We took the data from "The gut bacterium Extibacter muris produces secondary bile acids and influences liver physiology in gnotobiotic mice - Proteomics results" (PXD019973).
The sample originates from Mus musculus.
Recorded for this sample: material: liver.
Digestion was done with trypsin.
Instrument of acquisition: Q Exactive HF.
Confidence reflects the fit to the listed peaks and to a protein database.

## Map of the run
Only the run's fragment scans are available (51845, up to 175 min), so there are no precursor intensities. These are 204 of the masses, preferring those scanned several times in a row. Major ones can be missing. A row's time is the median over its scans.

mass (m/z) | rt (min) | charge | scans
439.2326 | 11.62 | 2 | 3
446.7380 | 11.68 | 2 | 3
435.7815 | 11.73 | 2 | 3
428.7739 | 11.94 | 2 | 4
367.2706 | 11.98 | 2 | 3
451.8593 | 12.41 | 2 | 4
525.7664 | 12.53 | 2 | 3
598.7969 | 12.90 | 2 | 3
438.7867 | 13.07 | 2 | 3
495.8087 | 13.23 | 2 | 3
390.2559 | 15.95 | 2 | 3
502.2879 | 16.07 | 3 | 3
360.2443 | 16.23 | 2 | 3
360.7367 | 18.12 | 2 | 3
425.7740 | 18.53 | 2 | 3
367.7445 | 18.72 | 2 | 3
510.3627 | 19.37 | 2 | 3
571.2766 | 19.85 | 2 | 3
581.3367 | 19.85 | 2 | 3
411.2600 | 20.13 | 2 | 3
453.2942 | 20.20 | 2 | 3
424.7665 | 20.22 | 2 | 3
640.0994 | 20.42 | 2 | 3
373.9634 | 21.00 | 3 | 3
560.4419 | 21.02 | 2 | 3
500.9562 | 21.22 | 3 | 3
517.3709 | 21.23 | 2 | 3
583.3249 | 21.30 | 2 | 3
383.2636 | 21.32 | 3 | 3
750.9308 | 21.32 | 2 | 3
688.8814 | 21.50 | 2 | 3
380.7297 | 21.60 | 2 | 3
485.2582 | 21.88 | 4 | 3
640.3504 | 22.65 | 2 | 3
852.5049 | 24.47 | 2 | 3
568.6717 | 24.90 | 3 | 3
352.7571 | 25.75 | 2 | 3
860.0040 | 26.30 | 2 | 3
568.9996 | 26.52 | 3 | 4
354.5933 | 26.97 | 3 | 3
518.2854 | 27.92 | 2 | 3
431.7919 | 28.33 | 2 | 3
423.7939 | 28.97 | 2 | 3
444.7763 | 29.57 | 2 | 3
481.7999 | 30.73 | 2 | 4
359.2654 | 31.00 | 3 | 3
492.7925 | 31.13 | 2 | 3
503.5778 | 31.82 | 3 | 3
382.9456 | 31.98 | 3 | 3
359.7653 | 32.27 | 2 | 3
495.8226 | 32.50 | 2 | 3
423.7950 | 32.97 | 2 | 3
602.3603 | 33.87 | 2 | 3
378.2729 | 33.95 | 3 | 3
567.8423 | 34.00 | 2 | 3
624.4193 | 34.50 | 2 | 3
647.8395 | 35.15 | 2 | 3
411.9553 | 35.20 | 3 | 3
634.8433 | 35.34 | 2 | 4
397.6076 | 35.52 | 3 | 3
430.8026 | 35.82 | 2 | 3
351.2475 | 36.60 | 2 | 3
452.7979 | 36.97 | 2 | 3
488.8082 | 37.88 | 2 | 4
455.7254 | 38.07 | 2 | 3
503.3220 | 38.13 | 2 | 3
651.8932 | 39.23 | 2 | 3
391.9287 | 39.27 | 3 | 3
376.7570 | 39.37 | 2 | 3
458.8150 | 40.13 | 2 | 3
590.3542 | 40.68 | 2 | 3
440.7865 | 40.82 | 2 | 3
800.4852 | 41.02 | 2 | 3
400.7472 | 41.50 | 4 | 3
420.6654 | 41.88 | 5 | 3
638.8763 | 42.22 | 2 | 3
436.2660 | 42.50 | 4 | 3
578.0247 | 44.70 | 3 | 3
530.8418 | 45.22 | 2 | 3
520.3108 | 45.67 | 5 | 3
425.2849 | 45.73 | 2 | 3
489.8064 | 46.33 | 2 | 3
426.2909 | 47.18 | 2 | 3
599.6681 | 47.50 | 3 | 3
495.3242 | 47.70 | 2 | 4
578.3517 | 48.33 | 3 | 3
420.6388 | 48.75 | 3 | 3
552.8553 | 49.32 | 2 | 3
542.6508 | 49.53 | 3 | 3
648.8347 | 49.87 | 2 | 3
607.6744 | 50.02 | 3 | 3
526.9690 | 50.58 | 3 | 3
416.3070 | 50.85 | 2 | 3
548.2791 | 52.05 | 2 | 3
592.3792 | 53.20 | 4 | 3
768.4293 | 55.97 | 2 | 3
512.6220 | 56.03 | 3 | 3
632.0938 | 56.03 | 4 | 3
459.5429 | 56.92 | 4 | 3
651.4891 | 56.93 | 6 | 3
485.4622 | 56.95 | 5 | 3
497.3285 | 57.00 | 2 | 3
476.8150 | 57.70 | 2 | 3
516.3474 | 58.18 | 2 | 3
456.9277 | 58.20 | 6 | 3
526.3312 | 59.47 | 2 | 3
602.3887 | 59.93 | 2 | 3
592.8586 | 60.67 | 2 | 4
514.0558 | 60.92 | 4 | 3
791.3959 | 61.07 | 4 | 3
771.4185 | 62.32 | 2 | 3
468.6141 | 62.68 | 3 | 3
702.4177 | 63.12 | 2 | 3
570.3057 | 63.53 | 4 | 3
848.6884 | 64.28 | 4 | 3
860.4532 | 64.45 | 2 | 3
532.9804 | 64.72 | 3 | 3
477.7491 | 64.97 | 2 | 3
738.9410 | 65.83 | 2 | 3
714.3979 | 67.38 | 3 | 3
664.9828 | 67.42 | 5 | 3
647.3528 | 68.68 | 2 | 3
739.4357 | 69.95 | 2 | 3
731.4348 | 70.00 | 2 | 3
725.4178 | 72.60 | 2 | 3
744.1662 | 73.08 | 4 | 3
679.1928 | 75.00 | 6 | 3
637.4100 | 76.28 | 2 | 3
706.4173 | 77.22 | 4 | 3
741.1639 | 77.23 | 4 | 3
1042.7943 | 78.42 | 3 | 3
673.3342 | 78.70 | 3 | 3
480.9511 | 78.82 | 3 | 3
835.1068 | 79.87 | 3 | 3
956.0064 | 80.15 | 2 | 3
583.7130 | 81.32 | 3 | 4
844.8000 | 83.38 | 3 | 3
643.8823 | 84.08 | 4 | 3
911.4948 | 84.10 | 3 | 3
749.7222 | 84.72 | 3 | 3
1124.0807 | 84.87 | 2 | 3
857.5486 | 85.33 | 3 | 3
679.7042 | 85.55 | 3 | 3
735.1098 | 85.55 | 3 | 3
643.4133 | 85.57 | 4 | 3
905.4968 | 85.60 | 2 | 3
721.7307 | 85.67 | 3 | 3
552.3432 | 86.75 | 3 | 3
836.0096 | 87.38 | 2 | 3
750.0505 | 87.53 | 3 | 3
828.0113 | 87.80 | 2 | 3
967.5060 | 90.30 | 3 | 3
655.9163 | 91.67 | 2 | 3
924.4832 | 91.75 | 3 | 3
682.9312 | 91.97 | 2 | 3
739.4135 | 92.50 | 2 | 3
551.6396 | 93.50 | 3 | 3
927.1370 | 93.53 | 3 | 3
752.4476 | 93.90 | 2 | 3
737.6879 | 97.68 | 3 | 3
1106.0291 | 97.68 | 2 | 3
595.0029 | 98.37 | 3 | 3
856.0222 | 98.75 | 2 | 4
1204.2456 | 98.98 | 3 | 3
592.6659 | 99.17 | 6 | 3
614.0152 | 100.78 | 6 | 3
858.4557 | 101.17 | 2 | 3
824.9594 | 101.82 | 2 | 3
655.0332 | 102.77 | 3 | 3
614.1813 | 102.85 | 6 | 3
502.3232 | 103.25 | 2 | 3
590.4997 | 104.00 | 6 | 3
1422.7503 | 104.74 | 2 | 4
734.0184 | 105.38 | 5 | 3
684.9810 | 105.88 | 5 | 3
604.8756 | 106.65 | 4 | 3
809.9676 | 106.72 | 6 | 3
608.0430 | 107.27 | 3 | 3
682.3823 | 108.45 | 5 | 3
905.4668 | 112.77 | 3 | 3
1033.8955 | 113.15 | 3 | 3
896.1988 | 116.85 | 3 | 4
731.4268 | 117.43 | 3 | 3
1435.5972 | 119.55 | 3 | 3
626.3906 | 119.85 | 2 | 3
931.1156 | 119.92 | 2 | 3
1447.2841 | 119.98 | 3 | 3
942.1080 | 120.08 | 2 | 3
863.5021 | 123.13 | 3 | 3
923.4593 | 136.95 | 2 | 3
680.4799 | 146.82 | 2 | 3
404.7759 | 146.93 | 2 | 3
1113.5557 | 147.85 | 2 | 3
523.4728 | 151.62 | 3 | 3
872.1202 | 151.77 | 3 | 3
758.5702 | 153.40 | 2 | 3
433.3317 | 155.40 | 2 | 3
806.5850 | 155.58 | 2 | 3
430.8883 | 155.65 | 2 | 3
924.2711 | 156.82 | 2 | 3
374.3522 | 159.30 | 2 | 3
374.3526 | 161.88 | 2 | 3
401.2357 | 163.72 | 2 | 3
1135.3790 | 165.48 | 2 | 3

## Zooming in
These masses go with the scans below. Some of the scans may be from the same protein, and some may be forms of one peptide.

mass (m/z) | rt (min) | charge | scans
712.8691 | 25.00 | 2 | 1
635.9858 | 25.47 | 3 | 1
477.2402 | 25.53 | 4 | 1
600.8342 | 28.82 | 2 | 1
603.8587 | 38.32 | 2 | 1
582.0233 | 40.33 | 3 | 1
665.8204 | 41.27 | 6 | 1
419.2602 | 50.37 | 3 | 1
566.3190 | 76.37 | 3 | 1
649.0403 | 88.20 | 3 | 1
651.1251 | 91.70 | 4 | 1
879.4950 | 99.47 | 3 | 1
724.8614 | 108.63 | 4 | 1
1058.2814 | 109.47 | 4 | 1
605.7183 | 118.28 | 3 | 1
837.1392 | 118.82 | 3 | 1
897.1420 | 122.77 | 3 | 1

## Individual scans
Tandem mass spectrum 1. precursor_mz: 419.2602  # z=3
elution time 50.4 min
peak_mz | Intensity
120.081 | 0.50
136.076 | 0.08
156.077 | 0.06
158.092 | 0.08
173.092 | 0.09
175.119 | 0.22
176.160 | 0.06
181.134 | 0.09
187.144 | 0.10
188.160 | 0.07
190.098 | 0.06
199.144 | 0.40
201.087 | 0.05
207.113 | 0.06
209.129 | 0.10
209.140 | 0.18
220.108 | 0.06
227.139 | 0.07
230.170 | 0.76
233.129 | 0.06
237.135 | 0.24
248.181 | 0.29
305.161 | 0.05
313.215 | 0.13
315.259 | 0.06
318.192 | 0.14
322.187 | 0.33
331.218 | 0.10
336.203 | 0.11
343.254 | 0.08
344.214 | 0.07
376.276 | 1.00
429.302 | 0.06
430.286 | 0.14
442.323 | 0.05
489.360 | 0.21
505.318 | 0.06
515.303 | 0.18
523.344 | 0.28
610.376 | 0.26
ID: HVVFGQVIK(+229.16)
Conf.: 0.95
Protein: Peptidyl-prolyl cis-trans isomerase D (Ppid, Q9CR16)
Matched peaks: y1 (376.28), y2 (489.36), b2 (237.14), b3 (336.20), b3-H2O (318.19), a2 (209.14), imm. F (120.08), tag ion (230.17)

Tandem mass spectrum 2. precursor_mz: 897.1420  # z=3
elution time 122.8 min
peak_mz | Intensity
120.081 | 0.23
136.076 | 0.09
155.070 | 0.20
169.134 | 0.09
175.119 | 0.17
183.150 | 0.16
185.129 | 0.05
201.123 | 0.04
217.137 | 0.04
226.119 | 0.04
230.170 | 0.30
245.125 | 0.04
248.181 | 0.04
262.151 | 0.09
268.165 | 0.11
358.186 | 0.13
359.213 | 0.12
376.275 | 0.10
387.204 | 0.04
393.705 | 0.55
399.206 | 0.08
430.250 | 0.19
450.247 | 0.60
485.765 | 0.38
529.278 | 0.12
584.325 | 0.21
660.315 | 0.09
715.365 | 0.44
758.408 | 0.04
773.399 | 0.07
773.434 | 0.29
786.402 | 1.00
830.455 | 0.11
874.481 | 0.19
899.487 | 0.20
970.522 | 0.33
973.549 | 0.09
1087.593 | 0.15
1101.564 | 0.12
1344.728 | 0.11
ID: (+229.16)-EAPGMALAMLMGSLNVTPLGMLSR
Conf.: 0.99
Protein: Gephyrin (Gphn, Q8BUV3)
Matched peaks: y1 (175.12), y2 (262.15), y7 (773.43), y8 (874.48), y9 (973.55), y10 (1087.59), y13 (1344.73), b1 (359.21), b2 (430.25), b4 (584.33), b5 (715.37), b6 (786.40), b7 (899.49), b8 (970.52), b9 (1101.56), y2-NH3 (245.13), a6 (758.41), int. AL (185.13), int. SL (201.12), int. APG (226.12), int. PLG (268.17), int. MALA (387.20), int. PLGM (399.21), tag ion (230.17)

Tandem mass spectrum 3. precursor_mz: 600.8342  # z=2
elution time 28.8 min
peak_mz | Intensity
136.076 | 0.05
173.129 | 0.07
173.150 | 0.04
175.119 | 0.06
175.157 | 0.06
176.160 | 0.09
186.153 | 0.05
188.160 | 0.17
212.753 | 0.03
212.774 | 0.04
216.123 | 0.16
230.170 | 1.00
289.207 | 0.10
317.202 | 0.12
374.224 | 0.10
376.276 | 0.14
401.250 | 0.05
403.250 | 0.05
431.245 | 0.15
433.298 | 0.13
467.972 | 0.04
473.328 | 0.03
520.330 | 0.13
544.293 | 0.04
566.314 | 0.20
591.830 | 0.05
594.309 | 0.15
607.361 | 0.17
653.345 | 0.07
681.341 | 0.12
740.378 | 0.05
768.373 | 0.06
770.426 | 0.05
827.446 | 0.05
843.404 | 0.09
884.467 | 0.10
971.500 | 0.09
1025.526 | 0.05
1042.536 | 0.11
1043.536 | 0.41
ID: (+229.16)-SGGYSSGK(+229.16)
Conf.: 0.99
Protein: Protein disulfide-isomerase A6 (Pdia6, Q922R8)
Matched peaks: y1 (376.28), y2 (433.30), y3 (520.33), y4 (607.36), y5 (770.43), y6 (827.45), y7 (884.47), b1 (317.20), b2 (374.22), b3 (431.25), b4 (594.31), b5 (681.34), b6 (768.37), a1 (289.21), a3 (403.25), a4 (566.31), a5 (653.35), a6 (740.38), precursor-H2O 2+ (591.83), imm. Y (136.08), tag ion (230.17)

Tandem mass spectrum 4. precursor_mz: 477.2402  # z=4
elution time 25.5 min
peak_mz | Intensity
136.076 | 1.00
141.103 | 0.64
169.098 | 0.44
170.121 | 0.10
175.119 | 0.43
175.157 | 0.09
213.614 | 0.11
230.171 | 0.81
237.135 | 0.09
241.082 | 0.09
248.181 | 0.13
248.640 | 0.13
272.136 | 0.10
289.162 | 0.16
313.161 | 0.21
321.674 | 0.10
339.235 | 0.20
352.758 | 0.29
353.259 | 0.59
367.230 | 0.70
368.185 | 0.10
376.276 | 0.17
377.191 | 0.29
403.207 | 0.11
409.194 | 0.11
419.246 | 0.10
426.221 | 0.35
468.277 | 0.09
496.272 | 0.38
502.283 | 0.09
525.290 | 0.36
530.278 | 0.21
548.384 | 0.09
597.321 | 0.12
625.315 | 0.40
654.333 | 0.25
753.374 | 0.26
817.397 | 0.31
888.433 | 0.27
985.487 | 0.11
ID: (+229.16)-HEEQPAPAYEVHNR
Conf.: 0.99
Protein: Tight junction protein 1 (Tjp1, P39447)
Matched peaks: y1 (175.12), y2 (289.16), y3 (426.22), y3 2+ (213.61), y4 (525.29), y5 (654.33), y6 (817.40), y7 (888.43), y8 (985.49), b1 (367.23), b2 (496.27), b2 2+ (248.64), b3 (625.32), b3 2+ (313.16), b4 (753.37), b4 2+ (377.19), y2-NH3 (272.14), b4-H2O 2+ (368.19), a1 (339.24), a2 (468.28), a3 (597.32), int. PA-CO (141.10), int. PA (169.10), int. VH (237.14), imm. Y (136.08), tag ion (230.17)

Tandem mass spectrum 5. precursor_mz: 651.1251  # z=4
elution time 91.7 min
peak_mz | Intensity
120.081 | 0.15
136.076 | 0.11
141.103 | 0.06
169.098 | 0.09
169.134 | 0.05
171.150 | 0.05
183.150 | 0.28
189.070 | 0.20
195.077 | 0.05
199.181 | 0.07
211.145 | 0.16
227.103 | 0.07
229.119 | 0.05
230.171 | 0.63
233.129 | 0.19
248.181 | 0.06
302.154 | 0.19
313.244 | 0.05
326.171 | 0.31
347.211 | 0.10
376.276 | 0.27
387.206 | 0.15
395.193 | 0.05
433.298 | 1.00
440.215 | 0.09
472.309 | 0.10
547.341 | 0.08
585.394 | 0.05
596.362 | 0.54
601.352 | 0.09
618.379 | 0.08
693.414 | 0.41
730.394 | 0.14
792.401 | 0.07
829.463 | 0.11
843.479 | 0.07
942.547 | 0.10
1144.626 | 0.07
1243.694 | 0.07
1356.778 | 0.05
ID: MGLINK(+229.16)EEVLLPLDNPYGK(+229.16)
Conf.: 0.99
Protein: Uricase (Uox, P25688)
Matched peaks: y1 (376.28), y2 (433.30), y3 (596.36), y4 (693.41), y4 2+ (347.21), b2 (189.07), b3 (302.15), b8 (1144.63), b9 (1243.69), b10 (1356.78), int. LP-CO (183.15), int. LP (211.15), int. EV (229.12), int. PLD (326.17), int. PLDN (440.22), int. NK(+229.16) (472.31), int. INK(+229.16) (585.39), int. NK(+229.16)E (601.35), int. NK(+229.16)EE (730.39), imm. Y (136.08), tag ion (230.17)

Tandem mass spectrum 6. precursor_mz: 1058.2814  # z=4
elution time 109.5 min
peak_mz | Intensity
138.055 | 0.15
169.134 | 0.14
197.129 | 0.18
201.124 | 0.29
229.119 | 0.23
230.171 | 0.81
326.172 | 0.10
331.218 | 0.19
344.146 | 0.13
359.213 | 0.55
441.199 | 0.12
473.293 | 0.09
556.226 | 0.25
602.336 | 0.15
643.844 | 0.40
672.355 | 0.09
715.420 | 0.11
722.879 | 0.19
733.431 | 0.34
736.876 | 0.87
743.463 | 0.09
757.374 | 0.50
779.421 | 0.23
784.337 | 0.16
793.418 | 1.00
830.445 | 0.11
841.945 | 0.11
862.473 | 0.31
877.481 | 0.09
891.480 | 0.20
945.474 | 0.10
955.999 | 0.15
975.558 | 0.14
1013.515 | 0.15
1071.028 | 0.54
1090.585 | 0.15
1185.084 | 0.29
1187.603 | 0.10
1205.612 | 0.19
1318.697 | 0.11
ID: (+229.16)-EPWDGK(+229.16)DGELPVEDDIDLSDVELDDLEK(+229.16)DEL
Conf.: 0.99
Protein: Protein disulfide-isomerase A6 (Pdia6, Q922R8)
Matched peaks: y4 (733.43), y5 (862.47), y6 (975.56), y7 (1090.59), y8 (1205.61), y9 (1318.70), b1 (359.21), b4 (757.37), b7 2+ (643.84), b8 2+ (672.36), b9 2+ (736.88), b10 2+ (793.42), b11 2+ (841.95), b12 2+ (891.48), b13 2+ (956.00), b14 2+ (1013.52), b15 2+ (1071.03), b17 2+ (1185.08), y4-H2O (715.42), y8-H2O (1187.60), a1 (331.22), int. PV-CO (169.13), int. PV (197.13), int. LS (201.12), int. VE (229.12), int. PVE (326.17), int. VED (344.15), int. PVED (441.20), int. K(+229.16)D (473.29), int. PVEDD (556.23), int. EK(+229.16)D (602.34), tag ion (230.17)

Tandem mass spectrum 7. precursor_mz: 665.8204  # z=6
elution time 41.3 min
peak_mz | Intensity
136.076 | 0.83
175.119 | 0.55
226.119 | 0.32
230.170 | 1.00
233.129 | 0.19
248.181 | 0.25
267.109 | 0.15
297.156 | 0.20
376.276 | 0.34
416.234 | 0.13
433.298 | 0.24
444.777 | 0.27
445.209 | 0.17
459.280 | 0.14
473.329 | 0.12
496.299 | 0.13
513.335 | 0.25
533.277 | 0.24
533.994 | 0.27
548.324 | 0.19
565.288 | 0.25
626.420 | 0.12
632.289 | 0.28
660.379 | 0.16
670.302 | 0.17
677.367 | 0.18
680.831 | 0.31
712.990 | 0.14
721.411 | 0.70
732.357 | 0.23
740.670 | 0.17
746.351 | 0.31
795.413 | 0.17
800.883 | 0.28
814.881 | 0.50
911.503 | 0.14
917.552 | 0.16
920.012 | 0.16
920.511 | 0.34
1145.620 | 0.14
ID: (+229.16)-SSEPVREDSSGMHHENQTYPPYSPQAQPQAIHR
Conf.: 0.90
Protein: Tight junction protein 1 (Tjp1, P39447)
Matched peaks: y1 (175.12), y4 (496.30), y6 (721.41), y8 (920.51), y10 (1145.62), y14 2+ (795.41), b3 (533.28), b8 2+ (565.29), b11 2+ (680.83), b12 2+ (746.35), b13 2+ (814.88), b15 3+ (632.29), b16 3+ (670.30), b17 3+ (712.99), int. PQ (226.12), int. HE (267.11), int. PQA (297.16), int. PPYS (445.21), imm. Y (136.08), tag ion (230.17)

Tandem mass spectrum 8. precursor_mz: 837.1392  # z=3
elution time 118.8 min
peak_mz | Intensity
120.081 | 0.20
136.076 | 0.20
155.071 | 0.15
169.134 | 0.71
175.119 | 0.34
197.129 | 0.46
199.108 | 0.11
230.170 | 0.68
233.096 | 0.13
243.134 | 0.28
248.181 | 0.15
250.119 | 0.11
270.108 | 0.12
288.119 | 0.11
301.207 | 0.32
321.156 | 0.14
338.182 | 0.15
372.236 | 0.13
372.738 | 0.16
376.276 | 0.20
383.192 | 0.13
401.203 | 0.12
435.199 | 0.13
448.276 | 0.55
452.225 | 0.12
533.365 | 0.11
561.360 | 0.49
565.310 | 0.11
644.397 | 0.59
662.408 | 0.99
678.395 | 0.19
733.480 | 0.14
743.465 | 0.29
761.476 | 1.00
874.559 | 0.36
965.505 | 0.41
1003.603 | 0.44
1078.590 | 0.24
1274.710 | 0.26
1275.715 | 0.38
ID: (+229.16)-AFITVLEMTPVLGTEIINYR
Conf.: 0.99
Protein: Gephyrin (Gphn, Q8BUV3)
Matched peaks: y1 (175.12), y2 (338.18), y3 (452.23), y4 (565.31), y5 (678.40), y8 (965.51), y9 (1078.59), y11 (1274.71), b1 (301.21), b2 (448.28), b3 (561.36), b4 (662.41), b5 (761.48), b6 (874.56), b7 (1003.60), y2-NH3 (321.16), y3-NH3 (435.20), b4-H2O (644.40), b5-H2O (743.47), a3 (533.37), a5 (733.48), int. PV-CO (169.13), int. PV (197.13), int. TP (199.11), int. MT (233.10), int. LE (243.13), int. GTE-H2O (270.11), int. GTE (288.12), int. LGTE (401.20), imm. F (120.08), imm. Y (136.08), tag ion (230.17), y11 isotope (1275.72)

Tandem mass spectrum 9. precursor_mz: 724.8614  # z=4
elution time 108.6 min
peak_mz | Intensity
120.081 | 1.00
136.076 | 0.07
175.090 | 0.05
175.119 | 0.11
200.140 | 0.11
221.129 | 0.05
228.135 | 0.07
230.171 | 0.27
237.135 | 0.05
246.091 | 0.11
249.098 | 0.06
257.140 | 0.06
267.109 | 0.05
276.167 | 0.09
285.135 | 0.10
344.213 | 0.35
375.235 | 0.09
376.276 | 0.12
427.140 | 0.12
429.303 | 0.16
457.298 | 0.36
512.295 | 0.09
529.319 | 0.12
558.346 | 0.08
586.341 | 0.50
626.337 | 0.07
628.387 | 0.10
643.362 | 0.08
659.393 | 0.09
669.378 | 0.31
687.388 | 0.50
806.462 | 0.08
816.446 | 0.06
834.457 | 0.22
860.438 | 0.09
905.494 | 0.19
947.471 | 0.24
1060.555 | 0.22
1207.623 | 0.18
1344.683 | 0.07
ID: (+229.16)-NIETFAMNIC(+57.02)EHFLSSFNHVTR
Conf.: 0.90
Protein: Uricase (Uox, P25688)
Matched peaks: y1 (175.12), y2 (276.17), y3 (375.24), y4 (512.30), y5 (626.34), y7 (860.44), y8 (947.47), y9 (1060.56), y10 (1207.62), y11 (1344.68), b1 (344.21), b2 (457.30), b3 (586.34), b4 (687.39), b5 (834.46), b6 (905.49), b4-H2O (669.38), b5-H2O (816.45), a2 (429.30), a3 (558.35), a4 (659.39), a5 (806.46), int. NI-CO (200.14), int. NI (228.14), int. HV (237.14), int. MN (246.09), int. EH-H2O (249.10), int. HF-CO (257.14), int. EH (267.11), int. HF (285.14), int. C(+57.02)EH (427.14), imm. F (120.08), tag ion (230.17)

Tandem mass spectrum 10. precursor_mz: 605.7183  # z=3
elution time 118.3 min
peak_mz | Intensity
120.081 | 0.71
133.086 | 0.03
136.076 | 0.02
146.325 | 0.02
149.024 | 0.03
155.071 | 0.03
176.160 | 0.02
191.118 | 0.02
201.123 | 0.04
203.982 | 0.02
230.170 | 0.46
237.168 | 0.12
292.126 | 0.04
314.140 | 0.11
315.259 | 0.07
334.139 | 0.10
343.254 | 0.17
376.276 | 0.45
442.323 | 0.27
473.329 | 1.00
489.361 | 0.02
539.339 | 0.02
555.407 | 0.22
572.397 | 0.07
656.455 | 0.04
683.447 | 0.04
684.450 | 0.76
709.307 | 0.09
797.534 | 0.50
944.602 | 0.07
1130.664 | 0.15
ID: (+229.16)-IVLELFADIVPK(+229.16)
Conf.: 0.99
Protein: Peptidyl-prolyl cis-trans isomerase D (Ppid, Q9CR16)
Matched peaks: y1 (376.28), y2 (473.33), y2 2+ (237.17), y3 (572.40), b1 (343.25), b2 (442.32), b3 (555.41), b4 (684.45), b5 (797.53), b6 (944.60), b8 (1130.66), a1 (315.26), a4 (656.46), int. FAD (334.14), imm. F (120.08), tag ion (230.17)

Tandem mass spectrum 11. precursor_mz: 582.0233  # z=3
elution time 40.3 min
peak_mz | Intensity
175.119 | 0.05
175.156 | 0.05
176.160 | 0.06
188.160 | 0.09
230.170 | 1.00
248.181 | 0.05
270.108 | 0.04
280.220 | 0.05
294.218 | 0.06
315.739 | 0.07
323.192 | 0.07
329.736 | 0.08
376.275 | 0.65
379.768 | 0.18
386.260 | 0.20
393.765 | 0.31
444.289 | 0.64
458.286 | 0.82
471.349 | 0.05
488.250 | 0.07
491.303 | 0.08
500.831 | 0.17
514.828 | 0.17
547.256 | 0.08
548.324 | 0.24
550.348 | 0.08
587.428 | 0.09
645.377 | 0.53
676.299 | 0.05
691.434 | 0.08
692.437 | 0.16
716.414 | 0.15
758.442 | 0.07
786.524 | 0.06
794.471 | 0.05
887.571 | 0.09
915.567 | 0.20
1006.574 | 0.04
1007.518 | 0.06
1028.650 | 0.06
ID: (+229.16)-K(+229.16)AQEIAPGDK(+229.16)
Conf.: 0.99
Protein: Peptidyl-prolyl cis-trans isomerase D (Ppid, Q9CR16)
Matched peaks: y1 (376.28), y2 (491.30), y3 (548.32), y4 (645.38), y4 2+ (323.19), y5 (716.41), b1 (587.43), b1 2+ (294.22), b2 2+ (329.74), b3 (786.52), b3 2+ (393.77), b4 (915.57), b4 2+ (458.29), b5 (1028.65), b5 2+ (514.83), b6 2+ (550.35), a4 (887.57), int. PGD (270.11), tag ion (230.17)

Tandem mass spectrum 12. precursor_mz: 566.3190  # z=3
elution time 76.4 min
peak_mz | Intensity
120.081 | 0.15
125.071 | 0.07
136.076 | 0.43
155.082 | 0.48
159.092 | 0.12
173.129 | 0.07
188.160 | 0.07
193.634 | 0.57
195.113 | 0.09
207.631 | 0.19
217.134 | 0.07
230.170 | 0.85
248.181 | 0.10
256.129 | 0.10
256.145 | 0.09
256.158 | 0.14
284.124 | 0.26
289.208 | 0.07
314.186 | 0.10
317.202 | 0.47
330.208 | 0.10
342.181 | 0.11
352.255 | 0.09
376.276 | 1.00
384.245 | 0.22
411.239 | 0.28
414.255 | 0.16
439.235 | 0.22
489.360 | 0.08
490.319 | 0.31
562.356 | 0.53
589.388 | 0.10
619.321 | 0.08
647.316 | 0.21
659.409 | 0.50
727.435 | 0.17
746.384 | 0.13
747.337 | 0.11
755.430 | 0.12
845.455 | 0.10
ID: (+229.16)-SPPPFPGEPWK(+229.16)
Conf.: 0.99
Protein: Heat shock protein beta-8 (Hspb8, Q9JK92)
Matched peaks: y1 (376.28), y2 (562.36), y3 (659.41), y3 2+ (330.21), b1 (317.20), b2 (414.26), b5 (755.43), a1 (289.21), a5 (727.44), int. PGE (284.12), int. PPF (342.18), int. PPPF (439.24), imm. F (120.08), imm. W (159.09), tag ion (230.17)

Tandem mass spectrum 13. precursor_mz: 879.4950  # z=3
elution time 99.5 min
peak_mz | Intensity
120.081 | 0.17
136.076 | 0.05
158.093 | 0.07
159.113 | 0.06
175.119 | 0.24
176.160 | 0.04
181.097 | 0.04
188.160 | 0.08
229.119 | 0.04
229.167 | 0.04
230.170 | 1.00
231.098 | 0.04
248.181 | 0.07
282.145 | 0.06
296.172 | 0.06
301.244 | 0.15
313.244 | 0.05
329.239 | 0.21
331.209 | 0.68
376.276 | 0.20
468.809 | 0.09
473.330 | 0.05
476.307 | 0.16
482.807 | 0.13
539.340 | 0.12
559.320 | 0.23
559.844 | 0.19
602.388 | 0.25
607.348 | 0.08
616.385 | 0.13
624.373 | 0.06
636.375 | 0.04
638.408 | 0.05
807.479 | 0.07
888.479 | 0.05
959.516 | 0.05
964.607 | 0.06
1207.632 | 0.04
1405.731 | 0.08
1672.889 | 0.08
ID: (+229.16)-VFMK(+229.16)PGLPTTFATLDIDGVR
Conf.: 0.90
Protein: Gephyrin (Gphn, Q8BUV3)
Matched peaks: y1 (175.12), y3 (331.21), y5 (559.32), y8 (888.48), y9 (959.52), y11 (1207.63), y13 (1405.73), y16 (1672.89), b1 (329.24), b2 (476.31), b3 (607.35), b4 (964.61), b4 2+ (482.81), b6 2+ (559.84), b7 2+ (616.39), y1-NH3 (158.09), a1 (301.24), int. LD (229.12), int. FMK(+229.16) (636.38), imm. F (120.08), tag ion (230.17)

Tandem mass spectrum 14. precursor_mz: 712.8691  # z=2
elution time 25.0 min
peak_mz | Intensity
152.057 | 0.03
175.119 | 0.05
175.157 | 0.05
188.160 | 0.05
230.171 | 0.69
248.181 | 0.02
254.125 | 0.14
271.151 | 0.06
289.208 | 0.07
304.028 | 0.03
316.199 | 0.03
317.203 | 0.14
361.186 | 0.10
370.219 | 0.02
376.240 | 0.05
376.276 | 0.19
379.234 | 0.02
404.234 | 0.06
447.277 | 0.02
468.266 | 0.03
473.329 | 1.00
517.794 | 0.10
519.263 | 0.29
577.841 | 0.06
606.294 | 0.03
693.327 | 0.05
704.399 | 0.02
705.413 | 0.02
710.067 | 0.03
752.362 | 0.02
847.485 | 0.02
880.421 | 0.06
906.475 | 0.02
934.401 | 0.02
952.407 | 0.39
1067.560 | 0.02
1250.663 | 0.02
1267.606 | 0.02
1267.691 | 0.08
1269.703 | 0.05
ID: (+229.16)-SSDSSSGDPK(+229.16)
Conf.: 0.99
Protein: a variant or close relative of Tight junction protein 1 (Tjp1, P39447)
Matched peaks: y1 (376.28), y2 (473.33), y7 (906.48), b1 (317.20), b2 (404.23), b3 (519.26), b4 (606.29), b5 (693.33), b8 (952.41), b8-H2O (934.40), a1 (289.21), a2 (376.24), tag ion (230.17)

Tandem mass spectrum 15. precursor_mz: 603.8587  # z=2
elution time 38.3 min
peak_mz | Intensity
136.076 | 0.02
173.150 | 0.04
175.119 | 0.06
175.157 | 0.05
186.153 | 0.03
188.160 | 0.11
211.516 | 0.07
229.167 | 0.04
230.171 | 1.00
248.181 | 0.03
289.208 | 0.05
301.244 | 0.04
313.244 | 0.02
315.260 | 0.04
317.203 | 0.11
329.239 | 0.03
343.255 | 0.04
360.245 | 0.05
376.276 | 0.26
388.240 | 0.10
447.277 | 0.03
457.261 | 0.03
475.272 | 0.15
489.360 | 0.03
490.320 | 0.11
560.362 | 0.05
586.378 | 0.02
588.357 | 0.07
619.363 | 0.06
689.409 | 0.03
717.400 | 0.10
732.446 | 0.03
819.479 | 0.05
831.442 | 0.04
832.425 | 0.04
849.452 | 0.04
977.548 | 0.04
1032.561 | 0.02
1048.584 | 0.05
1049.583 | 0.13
ID: (+229.16)-SASLENK(+229.16)
Conf.: 0.99
Protein: Tight junction protein 1 (Tjp1, P39447)
Matched peaks: y1 (376.28), y2 (490.32), y3 (619.36), y4 (732.45), y5 (819.48), b1 (317.20), b2 (388.24), b3 (475.27), b4 (588.36), b5 (717.40), b6 (831.44), b3-H2O (457.26), a1 (289.21), a2 (360.25), a3 (447.28), a4 (560.36), a5 (689.41), tag ion (230.17)

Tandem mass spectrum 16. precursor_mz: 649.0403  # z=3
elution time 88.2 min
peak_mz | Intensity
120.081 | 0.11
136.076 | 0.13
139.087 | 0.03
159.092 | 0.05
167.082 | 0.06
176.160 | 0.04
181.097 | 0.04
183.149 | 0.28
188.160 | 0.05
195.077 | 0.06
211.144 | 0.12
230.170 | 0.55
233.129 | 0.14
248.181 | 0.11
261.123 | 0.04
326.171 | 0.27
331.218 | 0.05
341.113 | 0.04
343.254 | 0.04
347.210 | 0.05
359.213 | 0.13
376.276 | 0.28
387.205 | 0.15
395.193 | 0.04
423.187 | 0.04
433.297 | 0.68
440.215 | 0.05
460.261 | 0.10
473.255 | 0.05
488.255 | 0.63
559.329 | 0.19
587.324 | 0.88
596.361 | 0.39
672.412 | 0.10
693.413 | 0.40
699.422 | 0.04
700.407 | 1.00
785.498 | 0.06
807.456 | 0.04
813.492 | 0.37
Relative to scan 5, the neutral mass is about 656.37 Da lighter. The peaks in common include scan 5's y1, y2, y3, y4 and y4 2+. Shifted by that mass: scan 5's b8 to 488.26 (b2 here), b9 to 587.32 (b3 here), b10 to 700.41 (b4 here).
ID: (+229.16)-EEVLLPLDNPYGK(+229.16)
Conf.: 0.99
Protein: Uricase (Uox, P25688)
Matched peaks: y1 (376.28), y2 (433.30), y3 (596.36), y4 (693.41), y4 2+ (347.21), y5 (807.46), b1 (359.21), b2 (488.26), b3 (587.32), b4 (700.41), b5 (813.49), a1 (331.22), a2 (460.26), a3 (559.33), a4 (672.41), a5 (785.50), int. LP-CO (183.15), int. LP (211.14), int. PY-CO (233.13), int. PY (261.12), int. PLD (326.17), int. PLDN (440.22), imm. Y (136.08), tag ion (230.17)

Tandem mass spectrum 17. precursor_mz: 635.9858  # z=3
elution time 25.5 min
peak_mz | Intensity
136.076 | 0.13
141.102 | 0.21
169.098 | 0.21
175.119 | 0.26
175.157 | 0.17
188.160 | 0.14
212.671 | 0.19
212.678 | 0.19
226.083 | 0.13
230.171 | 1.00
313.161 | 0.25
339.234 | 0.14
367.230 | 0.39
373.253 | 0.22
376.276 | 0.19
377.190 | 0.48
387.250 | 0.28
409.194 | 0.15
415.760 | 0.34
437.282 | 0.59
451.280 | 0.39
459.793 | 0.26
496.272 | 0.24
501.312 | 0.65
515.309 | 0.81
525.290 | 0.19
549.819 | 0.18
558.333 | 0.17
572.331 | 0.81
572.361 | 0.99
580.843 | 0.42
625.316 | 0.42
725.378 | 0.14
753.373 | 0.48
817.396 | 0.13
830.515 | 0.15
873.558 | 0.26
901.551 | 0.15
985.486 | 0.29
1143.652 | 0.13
Same neutral mass as scan 4, in a different charge state and at about the same time. Shared peaks include that scan's b3, b3 2+, b4, b4 2+, y1, y4, y6 and y8.
ID: (+229.16)-HEEQPAPAYEVHNR
Conf.: 0.99
Protein: Tight junction protein 1 (Tjp1, P39447)
Matched peaks: y1 (175.12), y4 (525.29), y6 (817.40), y8 (985.49), b1 (367.23), b2 (496.27), b3 (625.32), b3 2+ (313.16), b4 (753.37), b4 2+ (377.19), a1 (339.23), a4 (725.38), imm. Y (136.08), tag ion (230.17)

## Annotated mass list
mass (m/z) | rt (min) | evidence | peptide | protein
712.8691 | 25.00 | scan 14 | (+229.16)-SSDSSSGDPK(+229.16) | a variant or close relative of Tjp1
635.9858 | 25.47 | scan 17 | (+229.16)-HEEQPAPAYEVHNR | Tjp1
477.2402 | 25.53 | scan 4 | (+229.16)-HEEQPAPAYEVHNR | Tjp1
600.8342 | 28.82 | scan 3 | (+229.16)-SGGYSSGK(+229.16) | Pdia6
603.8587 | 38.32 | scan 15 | (+229.16)-SASLENK(+229.16) | Tjp1
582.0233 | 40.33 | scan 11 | (+229.16)-K(+229.16)AQEIAPGDK(+229.16) | Ppid
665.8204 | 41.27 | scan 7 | (+229.16)-SSEPVREDSSGMHHENQTYPPYSPQAQPQAIHR | Tjp1
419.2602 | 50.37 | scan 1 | HVVFGQVIK(+229.16) | Ppid
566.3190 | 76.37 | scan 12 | (+229.16)-SPPPFPGEPWK(+229.16) | Hspb8
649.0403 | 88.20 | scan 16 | (+229.16)-EEVLLPLDNPYGK(+229.16) | Uox
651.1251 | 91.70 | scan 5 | MGLINK(+229.16)EEVLLPLDNPYGK(+229.16) | Uox
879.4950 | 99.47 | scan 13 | (+229.16)-VFMK(+229.16)PGLPTTFATLDIDGVR | Gphn
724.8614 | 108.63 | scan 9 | (+229.16)-NIETFAMNIC(+57.02)EHFLSSFNHVTR | Uox
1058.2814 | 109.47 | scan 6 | (+229.16)-EPWDGK(+229.16)DGELPVEDDIDLSDVELDDLEK(+229.16)DEL | Pdia6
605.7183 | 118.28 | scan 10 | (+229.16)-IVLELFADIVPK(+229.16) | Ppid
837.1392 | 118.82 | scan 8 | (+229.16)-AFITVLEMTPVLGTEIINYR | Gphn
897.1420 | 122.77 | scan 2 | (+229.16)-EAPGMALAMLMGSLNVTPLGMLSR | Gphn

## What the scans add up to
- Scans 1, 10 and 11: 3 peptides of Peptidyl-prolyl cis-trans isomerase D (Ppid, Q9CR16). These scans cover residues 32-43, 146-154 and 332-341 of its 370 residues.
- Scans 2, 8 and 13: 3 peptides of Gephyrin (Gphn, Q8BUV3). These scans cover residues 107-130, 362-381 and 632-651 of its 769 residues.
- Scans 3 and 6: 2 peptides of Protein disulfide-isomerase A6 (Pdia6, Q922R8). These scans cover residues 143-150 and 410-440 of its 440 residues.
- Scans 4, 7, 14, 15 and 17: 4 peptides of Tight junction protein 1 (Tjp1, P39447) or of its close relatives.
- Scans 5, 9 and 16: 3 peptides of Uricase (Uox, P25688). These scans cover residues 86-107 and 272-290 of its 303 residues.